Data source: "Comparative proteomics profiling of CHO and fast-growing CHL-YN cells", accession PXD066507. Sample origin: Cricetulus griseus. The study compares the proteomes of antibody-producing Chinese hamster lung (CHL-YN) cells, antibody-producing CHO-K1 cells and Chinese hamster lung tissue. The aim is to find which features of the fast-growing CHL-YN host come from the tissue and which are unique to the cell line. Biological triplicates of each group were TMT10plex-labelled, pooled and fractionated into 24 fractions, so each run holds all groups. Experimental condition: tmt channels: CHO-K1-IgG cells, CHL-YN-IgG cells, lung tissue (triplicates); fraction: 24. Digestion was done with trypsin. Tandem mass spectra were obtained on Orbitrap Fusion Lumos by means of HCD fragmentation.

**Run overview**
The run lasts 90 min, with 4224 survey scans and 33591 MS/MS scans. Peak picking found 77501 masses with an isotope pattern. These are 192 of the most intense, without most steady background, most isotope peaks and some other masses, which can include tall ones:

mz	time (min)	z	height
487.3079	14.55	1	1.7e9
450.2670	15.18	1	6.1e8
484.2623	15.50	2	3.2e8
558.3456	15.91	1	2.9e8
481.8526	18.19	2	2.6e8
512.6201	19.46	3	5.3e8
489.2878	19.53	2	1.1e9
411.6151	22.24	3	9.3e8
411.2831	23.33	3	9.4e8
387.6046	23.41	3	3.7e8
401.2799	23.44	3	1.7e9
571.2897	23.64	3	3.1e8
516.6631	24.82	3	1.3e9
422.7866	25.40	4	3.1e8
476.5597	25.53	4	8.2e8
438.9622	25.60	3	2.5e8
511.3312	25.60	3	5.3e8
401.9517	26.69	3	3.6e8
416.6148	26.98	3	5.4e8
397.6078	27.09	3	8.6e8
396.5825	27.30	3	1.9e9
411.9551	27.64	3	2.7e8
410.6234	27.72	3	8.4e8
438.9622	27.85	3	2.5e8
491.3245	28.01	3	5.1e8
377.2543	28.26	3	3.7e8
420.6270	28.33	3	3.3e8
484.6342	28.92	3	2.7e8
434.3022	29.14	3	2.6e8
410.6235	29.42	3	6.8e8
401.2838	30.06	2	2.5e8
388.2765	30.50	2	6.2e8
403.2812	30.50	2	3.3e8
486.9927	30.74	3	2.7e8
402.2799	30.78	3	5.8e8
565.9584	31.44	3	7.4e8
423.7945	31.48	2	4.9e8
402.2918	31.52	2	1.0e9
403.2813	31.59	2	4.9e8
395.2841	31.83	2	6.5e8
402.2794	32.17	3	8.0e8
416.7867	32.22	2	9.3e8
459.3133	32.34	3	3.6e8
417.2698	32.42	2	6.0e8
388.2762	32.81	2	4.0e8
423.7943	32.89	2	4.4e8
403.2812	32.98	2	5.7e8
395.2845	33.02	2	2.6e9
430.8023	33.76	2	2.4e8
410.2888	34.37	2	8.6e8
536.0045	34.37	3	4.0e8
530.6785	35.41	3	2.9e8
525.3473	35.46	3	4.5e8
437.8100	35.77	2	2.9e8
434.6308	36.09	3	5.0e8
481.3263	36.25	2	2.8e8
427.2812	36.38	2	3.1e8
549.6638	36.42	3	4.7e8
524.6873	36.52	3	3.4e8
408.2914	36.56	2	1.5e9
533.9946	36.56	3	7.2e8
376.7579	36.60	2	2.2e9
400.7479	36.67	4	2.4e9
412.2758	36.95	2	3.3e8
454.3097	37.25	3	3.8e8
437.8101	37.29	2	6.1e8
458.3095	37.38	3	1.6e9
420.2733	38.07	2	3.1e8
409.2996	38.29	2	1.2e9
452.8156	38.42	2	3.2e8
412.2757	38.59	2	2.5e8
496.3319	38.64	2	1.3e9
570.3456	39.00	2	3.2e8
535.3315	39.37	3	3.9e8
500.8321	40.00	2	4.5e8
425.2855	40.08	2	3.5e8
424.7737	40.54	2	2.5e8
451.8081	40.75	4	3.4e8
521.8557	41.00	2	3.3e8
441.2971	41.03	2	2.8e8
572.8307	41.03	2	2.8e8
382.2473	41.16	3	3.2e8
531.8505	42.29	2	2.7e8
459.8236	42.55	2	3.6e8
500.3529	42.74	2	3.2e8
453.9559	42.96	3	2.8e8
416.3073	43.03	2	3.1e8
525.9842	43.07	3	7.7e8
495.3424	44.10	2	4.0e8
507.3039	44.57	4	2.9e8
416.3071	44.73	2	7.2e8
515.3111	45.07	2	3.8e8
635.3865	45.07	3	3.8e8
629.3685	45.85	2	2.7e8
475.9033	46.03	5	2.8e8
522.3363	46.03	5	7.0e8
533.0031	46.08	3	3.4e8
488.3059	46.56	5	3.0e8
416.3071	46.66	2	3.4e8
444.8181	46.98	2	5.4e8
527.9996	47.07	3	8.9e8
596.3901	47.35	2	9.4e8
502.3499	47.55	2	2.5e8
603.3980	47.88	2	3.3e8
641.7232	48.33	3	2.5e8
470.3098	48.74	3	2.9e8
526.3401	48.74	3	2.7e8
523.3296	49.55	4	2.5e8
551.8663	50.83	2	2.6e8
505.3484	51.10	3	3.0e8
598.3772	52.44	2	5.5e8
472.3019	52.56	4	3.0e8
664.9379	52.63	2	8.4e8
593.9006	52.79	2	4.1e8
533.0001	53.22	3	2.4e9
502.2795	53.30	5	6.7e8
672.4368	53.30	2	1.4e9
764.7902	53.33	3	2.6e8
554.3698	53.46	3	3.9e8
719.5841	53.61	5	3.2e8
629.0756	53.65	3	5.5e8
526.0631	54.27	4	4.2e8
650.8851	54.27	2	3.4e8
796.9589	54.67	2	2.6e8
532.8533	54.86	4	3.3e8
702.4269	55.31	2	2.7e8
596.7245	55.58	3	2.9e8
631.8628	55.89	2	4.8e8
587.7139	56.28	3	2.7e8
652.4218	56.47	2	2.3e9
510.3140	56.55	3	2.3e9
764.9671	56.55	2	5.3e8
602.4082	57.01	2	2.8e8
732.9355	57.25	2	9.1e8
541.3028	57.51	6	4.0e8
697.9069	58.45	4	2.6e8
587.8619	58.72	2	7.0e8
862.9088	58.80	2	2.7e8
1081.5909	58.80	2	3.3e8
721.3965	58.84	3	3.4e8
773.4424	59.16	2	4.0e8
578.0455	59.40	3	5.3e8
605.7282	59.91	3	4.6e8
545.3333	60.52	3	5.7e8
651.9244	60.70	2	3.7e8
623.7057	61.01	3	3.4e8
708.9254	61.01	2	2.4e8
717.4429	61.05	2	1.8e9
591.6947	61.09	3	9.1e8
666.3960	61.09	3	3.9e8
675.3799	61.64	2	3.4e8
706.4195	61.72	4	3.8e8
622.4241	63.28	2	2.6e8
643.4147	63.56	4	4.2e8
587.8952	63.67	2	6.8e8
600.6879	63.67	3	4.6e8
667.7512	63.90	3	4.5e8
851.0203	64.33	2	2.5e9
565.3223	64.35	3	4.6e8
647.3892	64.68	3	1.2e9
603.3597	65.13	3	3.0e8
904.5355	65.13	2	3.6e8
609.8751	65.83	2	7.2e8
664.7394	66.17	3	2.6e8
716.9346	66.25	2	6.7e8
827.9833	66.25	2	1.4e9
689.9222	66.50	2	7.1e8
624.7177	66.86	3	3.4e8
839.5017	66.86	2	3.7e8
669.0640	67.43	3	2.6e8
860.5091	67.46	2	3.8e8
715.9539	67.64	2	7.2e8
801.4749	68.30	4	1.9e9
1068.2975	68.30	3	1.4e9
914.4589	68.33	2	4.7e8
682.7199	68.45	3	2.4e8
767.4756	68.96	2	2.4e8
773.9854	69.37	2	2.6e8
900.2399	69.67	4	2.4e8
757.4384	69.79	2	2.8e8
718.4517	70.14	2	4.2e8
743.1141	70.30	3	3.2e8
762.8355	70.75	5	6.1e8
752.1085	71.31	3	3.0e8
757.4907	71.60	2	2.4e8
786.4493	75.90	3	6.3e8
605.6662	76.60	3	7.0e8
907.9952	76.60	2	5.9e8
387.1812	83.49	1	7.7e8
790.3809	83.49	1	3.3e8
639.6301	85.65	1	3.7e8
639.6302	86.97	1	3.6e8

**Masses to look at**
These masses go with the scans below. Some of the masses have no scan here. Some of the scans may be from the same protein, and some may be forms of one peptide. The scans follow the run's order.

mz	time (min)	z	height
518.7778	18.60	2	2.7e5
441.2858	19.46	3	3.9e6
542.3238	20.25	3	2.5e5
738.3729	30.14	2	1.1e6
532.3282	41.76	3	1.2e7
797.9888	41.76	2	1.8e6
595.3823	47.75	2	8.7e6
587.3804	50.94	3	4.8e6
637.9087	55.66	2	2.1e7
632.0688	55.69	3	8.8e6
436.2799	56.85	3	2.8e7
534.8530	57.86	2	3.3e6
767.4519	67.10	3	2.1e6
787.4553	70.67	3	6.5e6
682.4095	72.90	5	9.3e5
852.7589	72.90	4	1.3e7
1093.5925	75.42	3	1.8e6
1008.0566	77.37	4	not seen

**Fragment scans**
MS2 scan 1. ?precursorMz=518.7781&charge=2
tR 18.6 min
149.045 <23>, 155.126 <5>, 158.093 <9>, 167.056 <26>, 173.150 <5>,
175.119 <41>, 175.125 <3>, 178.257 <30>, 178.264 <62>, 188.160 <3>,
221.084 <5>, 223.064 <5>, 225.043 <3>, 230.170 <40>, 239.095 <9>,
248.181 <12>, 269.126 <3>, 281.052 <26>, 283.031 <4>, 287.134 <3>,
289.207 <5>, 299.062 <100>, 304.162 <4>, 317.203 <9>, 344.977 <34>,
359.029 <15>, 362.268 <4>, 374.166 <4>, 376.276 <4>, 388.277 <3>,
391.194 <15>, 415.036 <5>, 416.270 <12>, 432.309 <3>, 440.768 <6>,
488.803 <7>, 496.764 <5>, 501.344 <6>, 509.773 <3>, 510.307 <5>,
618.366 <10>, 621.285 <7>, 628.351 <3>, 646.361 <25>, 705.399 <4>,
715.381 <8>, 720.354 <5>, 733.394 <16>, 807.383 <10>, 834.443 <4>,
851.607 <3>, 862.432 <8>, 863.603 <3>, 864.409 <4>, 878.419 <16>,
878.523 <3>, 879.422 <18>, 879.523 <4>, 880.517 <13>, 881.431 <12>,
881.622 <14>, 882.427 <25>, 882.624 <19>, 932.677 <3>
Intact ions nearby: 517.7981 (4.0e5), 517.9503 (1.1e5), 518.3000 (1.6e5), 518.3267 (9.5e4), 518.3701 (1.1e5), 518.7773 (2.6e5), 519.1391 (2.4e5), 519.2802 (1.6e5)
Peaks accounted for: 158.09 y1-NH3, 175.12 y1, 230.17 intact tag, 287.13 y2-NH3, 289.21 a1, 304.16 y2, 317.20 b1, 374.17 y3-NH3, 388.28 a2, 391.19 y3, 416.27 b2, 509.77 p-H2O++, 618.37 a4, 621.29 y5, 628.35 b4-H2O, 646.36 b4, 705.40 a5, 715.38 b5-H2O, 720.35 y6, 733.39 b5, 834.44 a6, 862.43 b6
Potential peptides:
1) (tmt)-SVTESER [95%]

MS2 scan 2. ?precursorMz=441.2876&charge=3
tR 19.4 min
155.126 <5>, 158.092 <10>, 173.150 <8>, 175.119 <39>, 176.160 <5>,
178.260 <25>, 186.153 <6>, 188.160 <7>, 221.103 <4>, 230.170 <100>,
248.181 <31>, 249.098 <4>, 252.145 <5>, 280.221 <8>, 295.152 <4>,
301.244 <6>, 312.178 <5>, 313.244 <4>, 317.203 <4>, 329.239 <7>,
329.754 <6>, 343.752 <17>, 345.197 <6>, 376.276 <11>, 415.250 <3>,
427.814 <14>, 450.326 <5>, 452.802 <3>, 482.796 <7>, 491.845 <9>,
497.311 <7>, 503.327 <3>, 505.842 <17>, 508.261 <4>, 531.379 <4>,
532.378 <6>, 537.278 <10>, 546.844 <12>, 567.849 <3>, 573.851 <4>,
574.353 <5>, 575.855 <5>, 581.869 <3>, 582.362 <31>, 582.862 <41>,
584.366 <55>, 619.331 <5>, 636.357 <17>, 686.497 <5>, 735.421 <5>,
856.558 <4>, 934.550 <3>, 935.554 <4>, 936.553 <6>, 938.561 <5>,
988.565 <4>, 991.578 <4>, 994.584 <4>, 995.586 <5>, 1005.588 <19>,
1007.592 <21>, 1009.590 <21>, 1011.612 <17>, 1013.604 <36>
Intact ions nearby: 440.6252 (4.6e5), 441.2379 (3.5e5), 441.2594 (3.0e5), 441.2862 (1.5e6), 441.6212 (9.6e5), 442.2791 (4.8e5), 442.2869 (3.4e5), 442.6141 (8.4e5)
Peaks accounted for: 158.09 y1-NH3, 175.12 y1, 230.17 intact tag, 295.15 y2-NH3, 301.24 a1, 312.18 y2, 329.24 b1, 343.75 b2++, 497.31 y6++, 505.84 b5++, 619.33 y5-NH3, 636.36 y5, 686.50 b2
Potential peptides:
1) (tmt)-VK(tmt)PVQHR [95%]

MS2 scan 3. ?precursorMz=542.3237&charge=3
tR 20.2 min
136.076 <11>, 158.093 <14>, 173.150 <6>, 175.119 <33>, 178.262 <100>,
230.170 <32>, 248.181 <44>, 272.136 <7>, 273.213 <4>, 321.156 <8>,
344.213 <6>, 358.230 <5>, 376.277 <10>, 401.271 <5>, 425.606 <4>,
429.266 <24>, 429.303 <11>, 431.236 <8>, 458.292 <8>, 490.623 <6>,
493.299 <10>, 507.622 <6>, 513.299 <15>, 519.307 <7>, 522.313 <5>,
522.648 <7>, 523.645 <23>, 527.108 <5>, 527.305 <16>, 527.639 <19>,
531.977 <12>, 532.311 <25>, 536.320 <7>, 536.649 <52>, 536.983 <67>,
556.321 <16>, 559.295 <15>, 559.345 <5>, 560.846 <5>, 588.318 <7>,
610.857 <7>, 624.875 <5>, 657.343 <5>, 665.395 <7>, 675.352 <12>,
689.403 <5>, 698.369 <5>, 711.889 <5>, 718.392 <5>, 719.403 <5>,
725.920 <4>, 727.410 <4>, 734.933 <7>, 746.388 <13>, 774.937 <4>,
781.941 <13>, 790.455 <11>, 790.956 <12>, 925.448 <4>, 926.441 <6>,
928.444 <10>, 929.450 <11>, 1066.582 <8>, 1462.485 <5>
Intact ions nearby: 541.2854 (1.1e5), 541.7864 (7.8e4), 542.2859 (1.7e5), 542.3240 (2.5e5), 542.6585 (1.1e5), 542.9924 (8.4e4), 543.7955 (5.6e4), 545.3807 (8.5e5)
Peaks accounted for: no assignments
Potential peptides: no confident match

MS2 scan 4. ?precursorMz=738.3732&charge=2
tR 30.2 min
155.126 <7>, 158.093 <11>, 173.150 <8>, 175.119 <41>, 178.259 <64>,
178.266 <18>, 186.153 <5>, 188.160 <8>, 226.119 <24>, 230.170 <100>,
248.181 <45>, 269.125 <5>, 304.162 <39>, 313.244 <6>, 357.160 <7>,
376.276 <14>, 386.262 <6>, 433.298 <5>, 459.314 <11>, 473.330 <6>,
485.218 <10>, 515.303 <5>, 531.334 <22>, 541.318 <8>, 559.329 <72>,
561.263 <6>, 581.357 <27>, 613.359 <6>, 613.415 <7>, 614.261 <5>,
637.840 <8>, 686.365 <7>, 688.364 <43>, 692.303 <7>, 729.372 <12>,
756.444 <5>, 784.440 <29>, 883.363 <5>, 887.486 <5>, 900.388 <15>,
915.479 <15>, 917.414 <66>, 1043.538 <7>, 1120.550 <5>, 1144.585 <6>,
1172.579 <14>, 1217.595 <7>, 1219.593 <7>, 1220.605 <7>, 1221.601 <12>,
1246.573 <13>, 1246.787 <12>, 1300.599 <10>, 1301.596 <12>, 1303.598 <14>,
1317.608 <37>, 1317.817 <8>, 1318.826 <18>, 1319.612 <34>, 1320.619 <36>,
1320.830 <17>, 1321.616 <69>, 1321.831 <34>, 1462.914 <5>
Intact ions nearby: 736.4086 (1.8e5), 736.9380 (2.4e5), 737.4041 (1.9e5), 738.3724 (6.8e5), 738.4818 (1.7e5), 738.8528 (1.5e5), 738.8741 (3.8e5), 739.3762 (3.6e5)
Peaks accounted for: 158.09 y1-NH3, 175.12 y1, 230.17 intact tag, 304.16 y2, 357.16 int. PQM, 485.22 int. PQMQ, 531.33 a2, 541.32 b2-H2O, 559.33 b2, 561.26 y4, 614.26 int. PQMQE, 692.30 y5, 729.37 p-H2O++, 756.44 a4, 784.44 b4, 887.49 a5, 900.39 y7-NH3, 915.48 b5, 917.41 y7, 1043.54 b6, 1144.59 a7, 1172.58 b7
Potential peptides:
1) (tmt)-TK(succ)PQMQEER [90%]

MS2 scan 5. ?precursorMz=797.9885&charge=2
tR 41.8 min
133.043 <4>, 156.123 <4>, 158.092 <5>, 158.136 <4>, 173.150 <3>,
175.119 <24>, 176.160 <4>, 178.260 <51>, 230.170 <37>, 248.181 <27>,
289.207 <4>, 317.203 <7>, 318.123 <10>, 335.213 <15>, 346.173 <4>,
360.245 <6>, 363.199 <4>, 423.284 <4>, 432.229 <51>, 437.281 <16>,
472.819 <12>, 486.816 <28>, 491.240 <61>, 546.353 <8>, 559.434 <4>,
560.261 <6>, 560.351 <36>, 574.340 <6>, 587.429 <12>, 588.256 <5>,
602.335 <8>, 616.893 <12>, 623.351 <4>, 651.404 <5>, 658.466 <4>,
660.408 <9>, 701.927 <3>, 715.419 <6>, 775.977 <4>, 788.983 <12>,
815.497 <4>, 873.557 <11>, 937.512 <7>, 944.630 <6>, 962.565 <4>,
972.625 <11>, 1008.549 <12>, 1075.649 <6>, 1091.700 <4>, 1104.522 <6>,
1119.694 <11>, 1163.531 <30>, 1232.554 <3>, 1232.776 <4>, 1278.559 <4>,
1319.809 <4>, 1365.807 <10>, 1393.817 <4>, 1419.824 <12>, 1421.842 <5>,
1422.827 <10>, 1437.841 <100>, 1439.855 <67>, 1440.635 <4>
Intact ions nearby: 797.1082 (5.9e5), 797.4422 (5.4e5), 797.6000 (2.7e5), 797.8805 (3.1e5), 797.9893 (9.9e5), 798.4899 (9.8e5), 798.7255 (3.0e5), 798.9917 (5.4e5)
Peaks accounted for: 158.09 y1-NH3, 175.12 y1, 230.17 intact tag, 346.17 y3-NH3, 363.20 y3, 486.82 b5++, 559.43 a1, 560.35 b6++, 587.43 b1, 616.89 b7++, 623.35 y5, 651.40 b8-H2O++, 658.47 b2, 660.41 b8++, 701.93 b9-H2O++, 788.98 p-H2O++, 873.56 b4, 937.51 y8, 944.63 a5, 972.63 b5, 1008.55 y9, 1091.70 a6, 1119.69 b6, 1232.78 b7, 1319.81 b8
Potential peptides:
1) (tmt)-K(tmt)ASQVFISTR [99%]

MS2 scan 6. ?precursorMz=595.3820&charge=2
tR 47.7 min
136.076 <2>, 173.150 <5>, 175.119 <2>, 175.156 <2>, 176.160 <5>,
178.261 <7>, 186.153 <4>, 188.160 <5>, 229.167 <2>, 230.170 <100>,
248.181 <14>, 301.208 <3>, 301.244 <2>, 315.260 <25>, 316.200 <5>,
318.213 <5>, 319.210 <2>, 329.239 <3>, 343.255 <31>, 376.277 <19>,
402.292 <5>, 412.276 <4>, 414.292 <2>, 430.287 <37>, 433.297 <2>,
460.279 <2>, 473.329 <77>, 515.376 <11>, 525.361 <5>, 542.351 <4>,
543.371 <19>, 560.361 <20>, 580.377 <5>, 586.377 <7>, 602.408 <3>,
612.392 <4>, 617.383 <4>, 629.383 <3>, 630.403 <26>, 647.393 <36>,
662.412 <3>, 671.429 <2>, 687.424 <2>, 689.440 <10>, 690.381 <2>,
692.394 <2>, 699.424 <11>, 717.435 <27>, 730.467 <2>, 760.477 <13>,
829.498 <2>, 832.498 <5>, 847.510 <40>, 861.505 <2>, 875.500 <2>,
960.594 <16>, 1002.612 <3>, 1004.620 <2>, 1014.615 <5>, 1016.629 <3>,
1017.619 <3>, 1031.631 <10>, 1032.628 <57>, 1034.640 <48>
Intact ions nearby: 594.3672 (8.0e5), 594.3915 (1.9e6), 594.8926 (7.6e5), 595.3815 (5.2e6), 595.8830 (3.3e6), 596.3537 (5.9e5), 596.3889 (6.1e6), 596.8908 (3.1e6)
Peaks accounted for: 230.17 intact tag, 376.28 y1, 402.29 a2, 412.28 b2-H2O, 430.29 b2, 473.33 y2, 515.38 a3, 525.36 b3-H2O, 542.35 y3-H2O, 543.37 b3, 560.36 y3, 586.38 p-H2O++, 602.41 a4, 612.39 b4-H2O, 629.38 y4-H2O, 630.40 b4, 647.39 y4, 689.44 a5, 699.42 b5-H2O, 717.44 b5, 760.48 y5
Potential peptides:
1) (tmt)-TVISSPK(tmt) [80%]

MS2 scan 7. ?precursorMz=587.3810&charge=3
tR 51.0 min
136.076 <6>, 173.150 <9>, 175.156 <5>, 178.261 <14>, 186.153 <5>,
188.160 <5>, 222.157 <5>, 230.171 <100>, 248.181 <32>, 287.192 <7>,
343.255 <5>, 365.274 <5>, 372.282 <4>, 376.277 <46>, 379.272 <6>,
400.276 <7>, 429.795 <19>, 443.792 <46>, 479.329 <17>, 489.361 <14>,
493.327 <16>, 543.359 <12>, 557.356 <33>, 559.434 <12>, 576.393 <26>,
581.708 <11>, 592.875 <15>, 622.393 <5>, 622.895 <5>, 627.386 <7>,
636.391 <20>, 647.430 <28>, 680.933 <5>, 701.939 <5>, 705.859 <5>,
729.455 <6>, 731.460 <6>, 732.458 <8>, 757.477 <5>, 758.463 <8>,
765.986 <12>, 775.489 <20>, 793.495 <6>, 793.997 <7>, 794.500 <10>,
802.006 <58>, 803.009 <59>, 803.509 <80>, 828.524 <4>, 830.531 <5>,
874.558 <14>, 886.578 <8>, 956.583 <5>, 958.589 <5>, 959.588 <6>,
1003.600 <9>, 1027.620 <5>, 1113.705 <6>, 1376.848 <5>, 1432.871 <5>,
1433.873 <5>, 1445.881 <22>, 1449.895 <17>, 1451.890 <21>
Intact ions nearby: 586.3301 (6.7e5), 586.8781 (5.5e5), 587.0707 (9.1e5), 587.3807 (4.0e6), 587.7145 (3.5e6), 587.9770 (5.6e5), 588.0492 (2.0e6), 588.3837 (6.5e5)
Peaks accounted for: 230.17 intact tag, 287.19 b1, 372.28 a2, 376.28 y1, 379.27 b3++, 400.28 b2, 443.79 b4++, 489.36 y2, 493.33 b5++, 557.36 b6++, 576.39 y3, 581.71 p-NH3+++, 592.88 b7++, 627.39 b8-H2O++, 636.39 b8++, 647.43 y4, 680.93 y8++, 757.48 y5-H2O, 758.46 y5-NH3, 775.49 y5, 874.56 y6, 886.58 b4, 1003.60 y7, 1113.71 b6
Potential peptides:
1) (tmt)-GLK(tmt)EVQASLK(tmt) [99%]

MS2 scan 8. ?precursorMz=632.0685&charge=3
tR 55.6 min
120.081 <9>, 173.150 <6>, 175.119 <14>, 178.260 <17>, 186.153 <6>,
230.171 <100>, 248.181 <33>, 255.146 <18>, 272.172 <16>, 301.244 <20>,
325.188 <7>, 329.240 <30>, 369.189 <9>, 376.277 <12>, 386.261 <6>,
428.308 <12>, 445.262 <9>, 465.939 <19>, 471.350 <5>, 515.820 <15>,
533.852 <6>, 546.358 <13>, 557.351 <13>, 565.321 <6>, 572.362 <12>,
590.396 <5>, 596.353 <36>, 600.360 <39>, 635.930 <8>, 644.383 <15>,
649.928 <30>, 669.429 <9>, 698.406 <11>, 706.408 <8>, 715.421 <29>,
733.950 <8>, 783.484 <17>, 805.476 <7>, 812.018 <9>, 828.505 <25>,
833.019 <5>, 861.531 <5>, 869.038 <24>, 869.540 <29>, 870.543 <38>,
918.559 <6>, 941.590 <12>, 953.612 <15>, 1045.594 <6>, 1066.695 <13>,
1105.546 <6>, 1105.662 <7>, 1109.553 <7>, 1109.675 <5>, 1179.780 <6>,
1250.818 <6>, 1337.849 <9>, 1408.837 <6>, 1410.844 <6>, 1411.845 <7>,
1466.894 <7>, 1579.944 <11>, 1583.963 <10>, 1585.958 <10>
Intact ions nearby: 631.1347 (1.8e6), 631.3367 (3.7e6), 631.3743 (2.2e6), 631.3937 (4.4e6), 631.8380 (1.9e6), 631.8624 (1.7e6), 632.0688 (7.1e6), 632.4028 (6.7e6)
Peaks accounted for: 175.12 y1, 230.17 intact tag, 255.15 y2-NH3, 272.17 y2, 301.24 a1, 325.19 int. PIN, 329.24 b1, 369.19 y3-NH3, 428.31 b2, 471.35 int. IK(tmt), 533.85 y7++, 557.35 b3, 590.40 y8++, 596.35 y5, 644.38 b4, 649.93 b8++, 669.43 y10++, 715.42 b5, 733.95 y11++, 783.48 y12++, 812.02 b11++, 828.51 b6, 941.59 b7, 953.61 y6, 1066.70 y7, 1179.78 y8, 1250.82 y9, 1337.85 y10, 1466.89 y11
Potential peptides:
1) (tmt)-VVESALIK(tmt)PINPR [99%]

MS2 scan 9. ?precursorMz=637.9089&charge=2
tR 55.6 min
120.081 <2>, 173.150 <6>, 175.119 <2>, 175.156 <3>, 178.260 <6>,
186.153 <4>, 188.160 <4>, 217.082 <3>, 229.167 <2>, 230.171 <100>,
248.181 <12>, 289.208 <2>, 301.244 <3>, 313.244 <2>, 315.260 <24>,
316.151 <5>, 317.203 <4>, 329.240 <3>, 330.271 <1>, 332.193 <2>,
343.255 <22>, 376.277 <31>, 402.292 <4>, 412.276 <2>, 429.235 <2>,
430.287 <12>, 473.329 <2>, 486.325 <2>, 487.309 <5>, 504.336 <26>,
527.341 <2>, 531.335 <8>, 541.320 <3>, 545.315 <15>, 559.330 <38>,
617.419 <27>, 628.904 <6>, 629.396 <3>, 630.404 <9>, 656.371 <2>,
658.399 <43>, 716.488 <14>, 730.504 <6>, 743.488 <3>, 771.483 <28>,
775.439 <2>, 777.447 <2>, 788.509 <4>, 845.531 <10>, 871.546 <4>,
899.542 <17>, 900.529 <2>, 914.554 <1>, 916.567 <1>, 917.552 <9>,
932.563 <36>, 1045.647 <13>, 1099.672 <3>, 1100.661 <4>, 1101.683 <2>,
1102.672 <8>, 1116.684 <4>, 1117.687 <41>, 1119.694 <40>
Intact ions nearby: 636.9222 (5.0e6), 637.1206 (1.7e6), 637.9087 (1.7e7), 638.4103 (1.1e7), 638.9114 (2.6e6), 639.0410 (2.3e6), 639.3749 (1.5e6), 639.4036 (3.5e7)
Peaks accounted for: 217.08 int. SE, 230.17 intact tag, 315.26 a1, 316.15 int. SEV, 343.26 b1, 376.28 y1, 402.29 a2, 412.28 b2-H2O, 429.24 int. SEVL, 430.29 b2, 486.33 y2-H2O, 487.31 y2-NH3, 504.34 y2, 531.34 a3, 541.32 b3-H2O, 559.33 b3, 617.42 y3, 628.90 p-H2O++, 629.40 p-NH3++, 630.40 a4, 658.40 b4, 716.49 y4, 743.49 a5, 771.48 b5, 845.53 y5, 871.55 a6, 899.54 b6, 914.55 y6-H2O, 932.56 y6
Potential peptides:
1) (tmt)-ISEVLQK(tmt) [90%]

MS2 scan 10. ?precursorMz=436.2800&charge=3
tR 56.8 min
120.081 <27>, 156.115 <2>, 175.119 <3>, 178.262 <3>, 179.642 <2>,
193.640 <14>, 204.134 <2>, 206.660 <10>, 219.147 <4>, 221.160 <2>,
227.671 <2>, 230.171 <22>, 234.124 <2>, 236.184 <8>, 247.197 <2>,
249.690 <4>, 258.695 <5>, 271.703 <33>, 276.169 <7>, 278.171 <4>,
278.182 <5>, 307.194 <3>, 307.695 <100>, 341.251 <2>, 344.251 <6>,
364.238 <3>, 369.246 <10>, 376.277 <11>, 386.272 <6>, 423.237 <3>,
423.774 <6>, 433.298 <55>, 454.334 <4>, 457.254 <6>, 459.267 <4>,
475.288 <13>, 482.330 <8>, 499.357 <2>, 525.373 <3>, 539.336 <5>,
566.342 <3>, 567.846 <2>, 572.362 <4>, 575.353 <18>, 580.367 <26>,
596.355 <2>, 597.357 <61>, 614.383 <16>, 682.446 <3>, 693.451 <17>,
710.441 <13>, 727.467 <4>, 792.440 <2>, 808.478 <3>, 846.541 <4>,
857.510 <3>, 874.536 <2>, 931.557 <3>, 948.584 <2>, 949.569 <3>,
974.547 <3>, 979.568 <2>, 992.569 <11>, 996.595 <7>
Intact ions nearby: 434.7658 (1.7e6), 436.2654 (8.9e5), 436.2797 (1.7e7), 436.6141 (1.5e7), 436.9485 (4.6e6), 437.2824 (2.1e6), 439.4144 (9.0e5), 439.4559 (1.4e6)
Peaks accounted for: 120.08 immonium F, 193.64 b1++, 230.17 intact tag, 307.70 b3++, 364.24 b4++, 376.28 y1, 386.27 b1, 433.30 y2, 482.33 b2-NH3, 499.36 b2, 580.37 y3, 597.36 b3-NH3, 614.38 b3, 693.45 y4, 710.44 b4-NH3, 727.47 b4, 808.48 y5, 846.54 a5, 857.51 b5-NH3, 874.54 b5, 931.56 b6
Potential peptides:
1) (tmt)-RIDLFGK(tmt) [99%]

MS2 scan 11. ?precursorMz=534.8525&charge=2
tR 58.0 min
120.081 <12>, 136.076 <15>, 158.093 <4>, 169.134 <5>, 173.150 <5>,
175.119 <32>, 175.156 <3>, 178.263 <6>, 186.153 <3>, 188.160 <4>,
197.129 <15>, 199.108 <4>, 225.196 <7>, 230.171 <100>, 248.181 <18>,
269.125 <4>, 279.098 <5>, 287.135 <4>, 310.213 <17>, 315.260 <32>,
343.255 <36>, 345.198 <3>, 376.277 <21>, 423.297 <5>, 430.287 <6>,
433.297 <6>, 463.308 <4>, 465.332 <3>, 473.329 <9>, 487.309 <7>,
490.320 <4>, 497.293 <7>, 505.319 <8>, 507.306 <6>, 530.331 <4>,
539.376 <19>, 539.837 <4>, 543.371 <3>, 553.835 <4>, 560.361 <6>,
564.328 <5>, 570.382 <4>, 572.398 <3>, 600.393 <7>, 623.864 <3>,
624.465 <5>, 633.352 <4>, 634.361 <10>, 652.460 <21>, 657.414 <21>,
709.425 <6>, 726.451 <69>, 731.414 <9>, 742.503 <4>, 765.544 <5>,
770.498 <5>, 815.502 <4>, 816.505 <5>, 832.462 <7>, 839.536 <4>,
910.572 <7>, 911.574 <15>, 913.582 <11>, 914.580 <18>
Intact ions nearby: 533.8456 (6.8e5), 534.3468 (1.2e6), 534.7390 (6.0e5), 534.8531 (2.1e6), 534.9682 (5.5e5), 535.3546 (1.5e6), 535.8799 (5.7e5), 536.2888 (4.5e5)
Peaks accounted for: 158.09 y1-NH3, 175.12 y1, 230.17 intact tag, 287.14 y2-NH3, 310.21 int. PVI, 315.26 a1, 343.26 b1, 423.30 int. PVII, 530.33 y4, 539.38 b3, 624.47 a4, 652.46 b4, 709.43 y6-NH3, 726.45 y6, 765.54 b5
Potential peptides:
1) (tmt)-IPVIIER [98%]

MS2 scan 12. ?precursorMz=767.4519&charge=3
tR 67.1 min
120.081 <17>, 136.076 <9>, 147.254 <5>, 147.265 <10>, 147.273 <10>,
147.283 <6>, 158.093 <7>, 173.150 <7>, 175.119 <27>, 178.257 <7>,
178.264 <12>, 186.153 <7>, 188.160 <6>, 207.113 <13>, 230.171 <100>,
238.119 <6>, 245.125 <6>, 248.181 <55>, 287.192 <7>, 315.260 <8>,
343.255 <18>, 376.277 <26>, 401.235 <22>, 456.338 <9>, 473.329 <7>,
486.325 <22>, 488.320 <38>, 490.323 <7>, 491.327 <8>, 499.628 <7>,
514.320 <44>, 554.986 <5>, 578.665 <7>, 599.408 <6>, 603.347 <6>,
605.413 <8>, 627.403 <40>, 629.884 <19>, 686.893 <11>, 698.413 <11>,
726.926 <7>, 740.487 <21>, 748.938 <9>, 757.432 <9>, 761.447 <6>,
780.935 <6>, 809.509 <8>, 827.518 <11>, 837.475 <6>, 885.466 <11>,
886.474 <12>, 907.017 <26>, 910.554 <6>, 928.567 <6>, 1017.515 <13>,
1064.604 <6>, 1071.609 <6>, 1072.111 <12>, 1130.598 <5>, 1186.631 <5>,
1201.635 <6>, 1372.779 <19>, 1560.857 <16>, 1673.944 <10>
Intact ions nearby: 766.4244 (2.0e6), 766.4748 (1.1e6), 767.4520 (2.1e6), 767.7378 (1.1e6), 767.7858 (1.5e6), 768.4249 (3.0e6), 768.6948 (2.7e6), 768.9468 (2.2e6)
Peaks accounted for: 158.09 y1-NH3, 175.12 y1, 230.17 intact tag, 245.13 y2-NH3, 287.19 b1, 401.24 b2, 486.33 a3, 488.32 y4, 514.32 b3, 599.41 a4, 603.35 y5, 627.40 b4, 686.89 y9++, 740.49 b5, 761.45 p-H2O+++, 780.94 y11++, 809.51 b6-H2O, 827.52 b6, 837.48 y12++, 885.47 int. PEK(tmt)WD, 886.47 int. PEK(tmt)WD M+1, 907.02 b12++, 910.55 b7-H2O, 928.57 b7, 1372.78 y9, 1560.86 y11, 1673.94 y12
Potential peptides:
1) (tmt)-GNIIISTPEK(tmt)WDILSR [99%]

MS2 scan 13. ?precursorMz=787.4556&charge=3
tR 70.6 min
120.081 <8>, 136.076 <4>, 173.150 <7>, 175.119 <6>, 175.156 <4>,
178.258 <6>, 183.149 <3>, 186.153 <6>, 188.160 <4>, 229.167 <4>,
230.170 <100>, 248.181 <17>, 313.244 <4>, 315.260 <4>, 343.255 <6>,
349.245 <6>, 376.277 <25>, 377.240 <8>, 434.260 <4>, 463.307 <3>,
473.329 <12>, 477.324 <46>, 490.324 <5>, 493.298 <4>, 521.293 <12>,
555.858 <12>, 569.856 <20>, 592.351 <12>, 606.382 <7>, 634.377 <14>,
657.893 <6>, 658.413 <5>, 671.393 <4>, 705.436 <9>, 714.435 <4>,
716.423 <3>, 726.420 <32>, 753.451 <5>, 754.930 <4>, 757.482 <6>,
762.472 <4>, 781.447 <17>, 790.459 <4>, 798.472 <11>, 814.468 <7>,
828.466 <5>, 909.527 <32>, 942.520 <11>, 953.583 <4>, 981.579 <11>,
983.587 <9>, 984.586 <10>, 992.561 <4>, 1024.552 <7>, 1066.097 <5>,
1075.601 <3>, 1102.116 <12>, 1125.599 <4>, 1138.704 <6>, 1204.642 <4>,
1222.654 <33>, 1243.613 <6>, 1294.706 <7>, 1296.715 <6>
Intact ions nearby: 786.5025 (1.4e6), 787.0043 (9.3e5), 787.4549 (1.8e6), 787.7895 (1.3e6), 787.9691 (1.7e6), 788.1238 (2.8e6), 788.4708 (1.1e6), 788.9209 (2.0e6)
Peaks accounted for: 120.08 immonium F, 230.17 intact tag, 349.25 a1, 376.28 y1, 377.24 b1, 434.26 b2, 477.32 y2, 493.30 a3, 521.29 b3, 569.86 b6++, 592.35 y3, 606.38 a4, 634.38 b4, 671.39 int. K(tmt)PTD, 705.44 y4, 726.42 b9++, 753.45 a5, 754.93 b10++, 781.45 b5, 790.46 y10++, 828.47 b11++, 909.53 y6, 942.52 b13++, 992.56 y14++, 1024.55 y7, 1125.60 y8, 1138.70 b6, 1204.64 y9-H2O, 1222.65 y9
Potential peptides:
1) (tmt)-FGSLFK(tmt)PTDGFLDTK(tmt) [99%]

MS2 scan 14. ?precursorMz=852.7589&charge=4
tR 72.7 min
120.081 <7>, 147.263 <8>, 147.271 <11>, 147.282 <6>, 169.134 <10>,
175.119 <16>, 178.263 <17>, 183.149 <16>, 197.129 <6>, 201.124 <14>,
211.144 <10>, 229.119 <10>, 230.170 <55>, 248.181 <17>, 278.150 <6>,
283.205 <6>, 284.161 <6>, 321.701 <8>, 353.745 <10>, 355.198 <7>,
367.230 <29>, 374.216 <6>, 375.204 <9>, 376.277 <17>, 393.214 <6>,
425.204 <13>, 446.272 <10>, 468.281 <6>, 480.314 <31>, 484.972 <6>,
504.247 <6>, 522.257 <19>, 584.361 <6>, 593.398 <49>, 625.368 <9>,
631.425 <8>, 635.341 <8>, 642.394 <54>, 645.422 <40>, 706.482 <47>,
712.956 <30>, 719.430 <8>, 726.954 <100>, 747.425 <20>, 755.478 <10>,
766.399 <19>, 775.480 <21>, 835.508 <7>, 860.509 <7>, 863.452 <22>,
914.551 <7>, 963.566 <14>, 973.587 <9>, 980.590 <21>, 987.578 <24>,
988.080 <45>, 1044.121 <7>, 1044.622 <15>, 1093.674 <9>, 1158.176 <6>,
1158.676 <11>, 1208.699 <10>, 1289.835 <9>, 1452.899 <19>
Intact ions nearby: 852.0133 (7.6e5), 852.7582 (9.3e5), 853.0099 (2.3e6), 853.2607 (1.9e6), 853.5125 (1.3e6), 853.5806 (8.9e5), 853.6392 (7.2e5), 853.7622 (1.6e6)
Peaks accounted for: 169.13 int. PV-CO, 175.12 y1, 183.15 int. LP-CO, 197.13 int. PV, 201.12 int. LD-CO, 211.14 int. LP, 229.12 int. LD, 230.17 intact tag, 284.16 int. PVS, 321.70 y6++, 353.75 b4++, 355.20 int. PVSA, 367.23 b1, 393.21 int. PPPT, 425.20 int. PPTE, 446.27 y4, 468.28 int. PVSAL, 480.31 b2, 484.97 b8+++, 522.26 int. PPPTE, 584.36 int. PEK(tmt), 593.40 b3, 625.37 y6-NH3, 635.34 int. PPPTEL, 642.39 y6, 645.42 b7++, 706.48 b4, 726.95 b8++, 747.43 int. PEK(tmt)Y, 755.48 y7, 775.48 b9++, 835.51 y8-NH3, 963.57 y9-NH3, 980.59 y9, 987.58 b13++, 988.08 b13++ M+1, 1044.12 b14++, 1044.62 b14++ M+1, 1093.67 y10, 1158.18 b16++, 1158.68 b16++ M+1, 1208.70 y11, 1289.84 b7, 1452.90 b8
Potential peptides:
1) (tmt)-HLILPEK(tmt)YPPPTELLDLQPLPVSALR [99%]

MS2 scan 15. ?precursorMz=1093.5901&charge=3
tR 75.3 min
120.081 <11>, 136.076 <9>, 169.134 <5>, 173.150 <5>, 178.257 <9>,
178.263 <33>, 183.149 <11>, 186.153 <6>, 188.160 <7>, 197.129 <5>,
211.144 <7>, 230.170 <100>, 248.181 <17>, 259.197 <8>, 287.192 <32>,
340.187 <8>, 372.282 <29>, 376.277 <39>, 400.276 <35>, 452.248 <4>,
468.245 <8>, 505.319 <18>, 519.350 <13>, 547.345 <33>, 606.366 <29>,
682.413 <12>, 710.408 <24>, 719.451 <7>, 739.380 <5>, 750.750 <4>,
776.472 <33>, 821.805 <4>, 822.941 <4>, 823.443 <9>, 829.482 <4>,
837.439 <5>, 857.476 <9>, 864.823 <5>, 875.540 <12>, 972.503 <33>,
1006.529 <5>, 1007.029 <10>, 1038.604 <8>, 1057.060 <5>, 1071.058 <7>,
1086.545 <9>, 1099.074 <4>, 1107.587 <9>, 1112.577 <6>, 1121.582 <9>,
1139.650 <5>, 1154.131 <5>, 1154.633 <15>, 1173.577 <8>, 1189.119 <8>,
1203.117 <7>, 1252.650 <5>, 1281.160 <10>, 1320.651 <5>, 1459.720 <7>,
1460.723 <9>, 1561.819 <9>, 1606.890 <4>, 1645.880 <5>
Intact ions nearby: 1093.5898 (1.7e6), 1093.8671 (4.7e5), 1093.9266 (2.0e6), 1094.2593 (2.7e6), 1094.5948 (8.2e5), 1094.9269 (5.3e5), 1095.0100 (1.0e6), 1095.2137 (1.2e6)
Peaks accounted for: 120.08 immonium F, 136.08 immonium Y, 169.13 int. PV-CO, 183.15 int. PL-CO, 197.13 int. PV, 211.14 int. PL, 230.17 intact tag, 259.20 a1, 287.19 b1, 340.19 int. PLE, 372.28 a2, 376.28 y1, 400.28 b2, 468.25 int. PLEQ, 505.32 y2, 519.35 a3, 547.35 b3, 606.37 y3, 682.41 a4, 710.41 b4, 719.45 y4, 776.47 y5, 829.48 a5, 857.48 b5, 875.54 y6, 972.50 b6, 1006.53 b15++, 1007.03 b15++ M+1, 1038.60 y7, 1086.55 b7, 1112.58 b17-NH3++, 1139.65 y8, 1154.13 y18++, 1173.58 b8, 1320.65 b9, 1459.72 b10-NH3, 1460.72 b10-NH3 M+1, 1606.89 y12
Potential peptides:
1) (tmt)-GLFYFDNSFRPVPLEQTYVGITEK(tmt) [99%]

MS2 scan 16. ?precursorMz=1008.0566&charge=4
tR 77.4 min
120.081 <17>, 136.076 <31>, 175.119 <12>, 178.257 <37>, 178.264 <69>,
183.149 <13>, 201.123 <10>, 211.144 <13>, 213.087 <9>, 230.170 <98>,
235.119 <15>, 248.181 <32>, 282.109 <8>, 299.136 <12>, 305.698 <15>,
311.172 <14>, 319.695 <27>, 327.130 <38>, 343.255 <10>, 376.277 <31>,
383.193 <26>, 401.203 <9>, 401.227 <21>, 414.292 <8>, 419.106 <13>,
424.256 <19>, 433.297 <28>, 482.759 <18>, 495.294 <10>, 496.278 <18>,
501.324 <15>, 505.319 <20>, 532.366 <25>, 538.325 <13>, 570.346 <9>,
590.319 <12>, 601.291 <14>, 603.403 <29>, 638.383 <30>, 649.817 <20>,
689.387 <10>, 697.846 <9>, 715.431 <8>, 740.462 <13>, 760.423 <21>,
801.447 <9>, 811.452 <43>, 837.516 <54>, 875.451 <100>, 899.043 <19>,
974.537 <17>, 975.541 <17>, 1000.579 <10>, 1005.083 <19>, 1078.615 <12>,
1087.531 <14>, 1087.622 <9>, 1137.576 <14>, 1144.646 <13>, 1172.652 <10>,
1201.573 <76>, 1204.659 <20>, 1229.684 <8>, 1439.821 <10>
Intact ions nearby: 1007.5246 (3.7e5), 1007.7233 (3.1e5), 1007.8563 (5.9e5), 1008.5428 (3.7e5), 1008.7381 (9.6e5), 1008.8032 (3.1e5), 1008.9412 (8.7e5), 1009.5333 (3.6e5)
Peaks accounted for: 120.08 immonium F, 136.08 immonium Y, 175.12 y1, 230.17 intact tag, 319.70 b4++, 343.26 b1, 401.23 b5++, 414.29 b2, 482.76 b6++, 501.32 b3, 638.38 b4, 801.45 b5, 1204.66 y10
Potential peptides:
1) (tmt)-IASHYYITNDTVQTYNQLLK(tmt)PTLSEIELFR [80%]

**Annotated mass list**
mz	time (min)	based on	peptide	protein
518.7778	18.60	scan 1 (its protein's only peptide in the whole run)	(tmt)-SVTESER	Cep350 (rests on one peptide)
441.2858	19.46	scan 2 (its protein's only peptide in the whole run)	(tmt)-VK(tmt)PVQHR	Apobec3b (rests on one peptide)
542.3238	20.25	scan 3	no label	-
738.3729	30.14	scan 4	(tmt)-TK(succ)PQMQEER	Snrnp200
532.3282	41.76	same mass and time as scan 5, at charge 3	(tmt)-K(tmt)ASQVFISTR	Fmo2
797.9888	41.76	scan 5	(tmt)-K(tmt)ASQVFISTR	Fmo2
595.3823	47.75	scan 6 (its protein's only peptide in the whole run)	(tmt)-TVISSPK(tmt) (uncertain)	Ephrin-B2 (A0A9J7HF67), if the peptide is right (rests on one peptide)
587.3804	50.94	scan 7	(tmt)-GLK(tmt)EVQASLK(tmt)	Ckap4
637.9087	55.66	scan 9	(tmt)-ISEVLQK(tmt)	Ckap4
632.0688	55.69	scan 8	(tmt)-VVESALIK(tmt)PINPR	Pros1
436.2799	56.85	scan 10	(tmt)-RIDLFGK(tmt)	Fmo2
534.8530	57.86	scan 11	(tmt)-IPVIIER	Microtubule-associated proteins 1A/1B light chain 3A (G3HAP1)
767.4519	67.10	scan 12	(tmt)-GNIIISTPEK(tmt)WDILSR	Snrnp200
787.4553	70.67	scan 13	(tmt)-FGSLFK(tmt)PTDGFLDTK(tmt)	Pros1
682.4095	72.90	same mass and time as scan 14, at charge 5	(tmt)-HLILPEK(tmt)YPPPTELLDLQPLPVSALR	Snrnp200
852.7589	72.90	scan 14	(tmt)-HLILPEK(tmt)YPPPTELLDLQPLPVSALR	Snrnp200
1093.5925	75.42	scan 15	(tmt)-GLFYFDNSFRPVPLEQTYVGITEK(tmt)	Snrnp200
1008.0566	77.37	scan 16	(tmt)-IASHYYITNDTVQTYNQLLK(tmt)PTLSEIELFR (uncertain)	Snrnp200, if the peptide is right

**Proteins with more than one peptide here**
- Scans 4, 12, 14 and 15: 4 peptides of U5 small nuclear ribonucleoprotein 200 kDa helicase (Snrnp200, A0A8C2MZ99). These scans cover residues 59-67, 672-695, 1288-1313 and 1422-1437 of its 2137 residues. Scan 16 may belong here too.
- Scans 5 and 10: 2 peptides of Flavin-containing monooxygenase (Fmo2, A0A3L7HJG5). These scans cover residues 206-215 and 416-422 of its 535 residues.
- Scans 7 and 9: 2 peptides of Cytoskeleton-associated protein 4 isoform X2 (Ckap4, A0A9J7F639). These scans cover residues 179-185 and 272-281 of its 573 residues.
- Scans 8 and 13: 2 peptides of Vitamin K-dependent protein S (Pros1, A0A8C2LN33). These scans cover residues 410-424 and 433-445 of its 675 residues.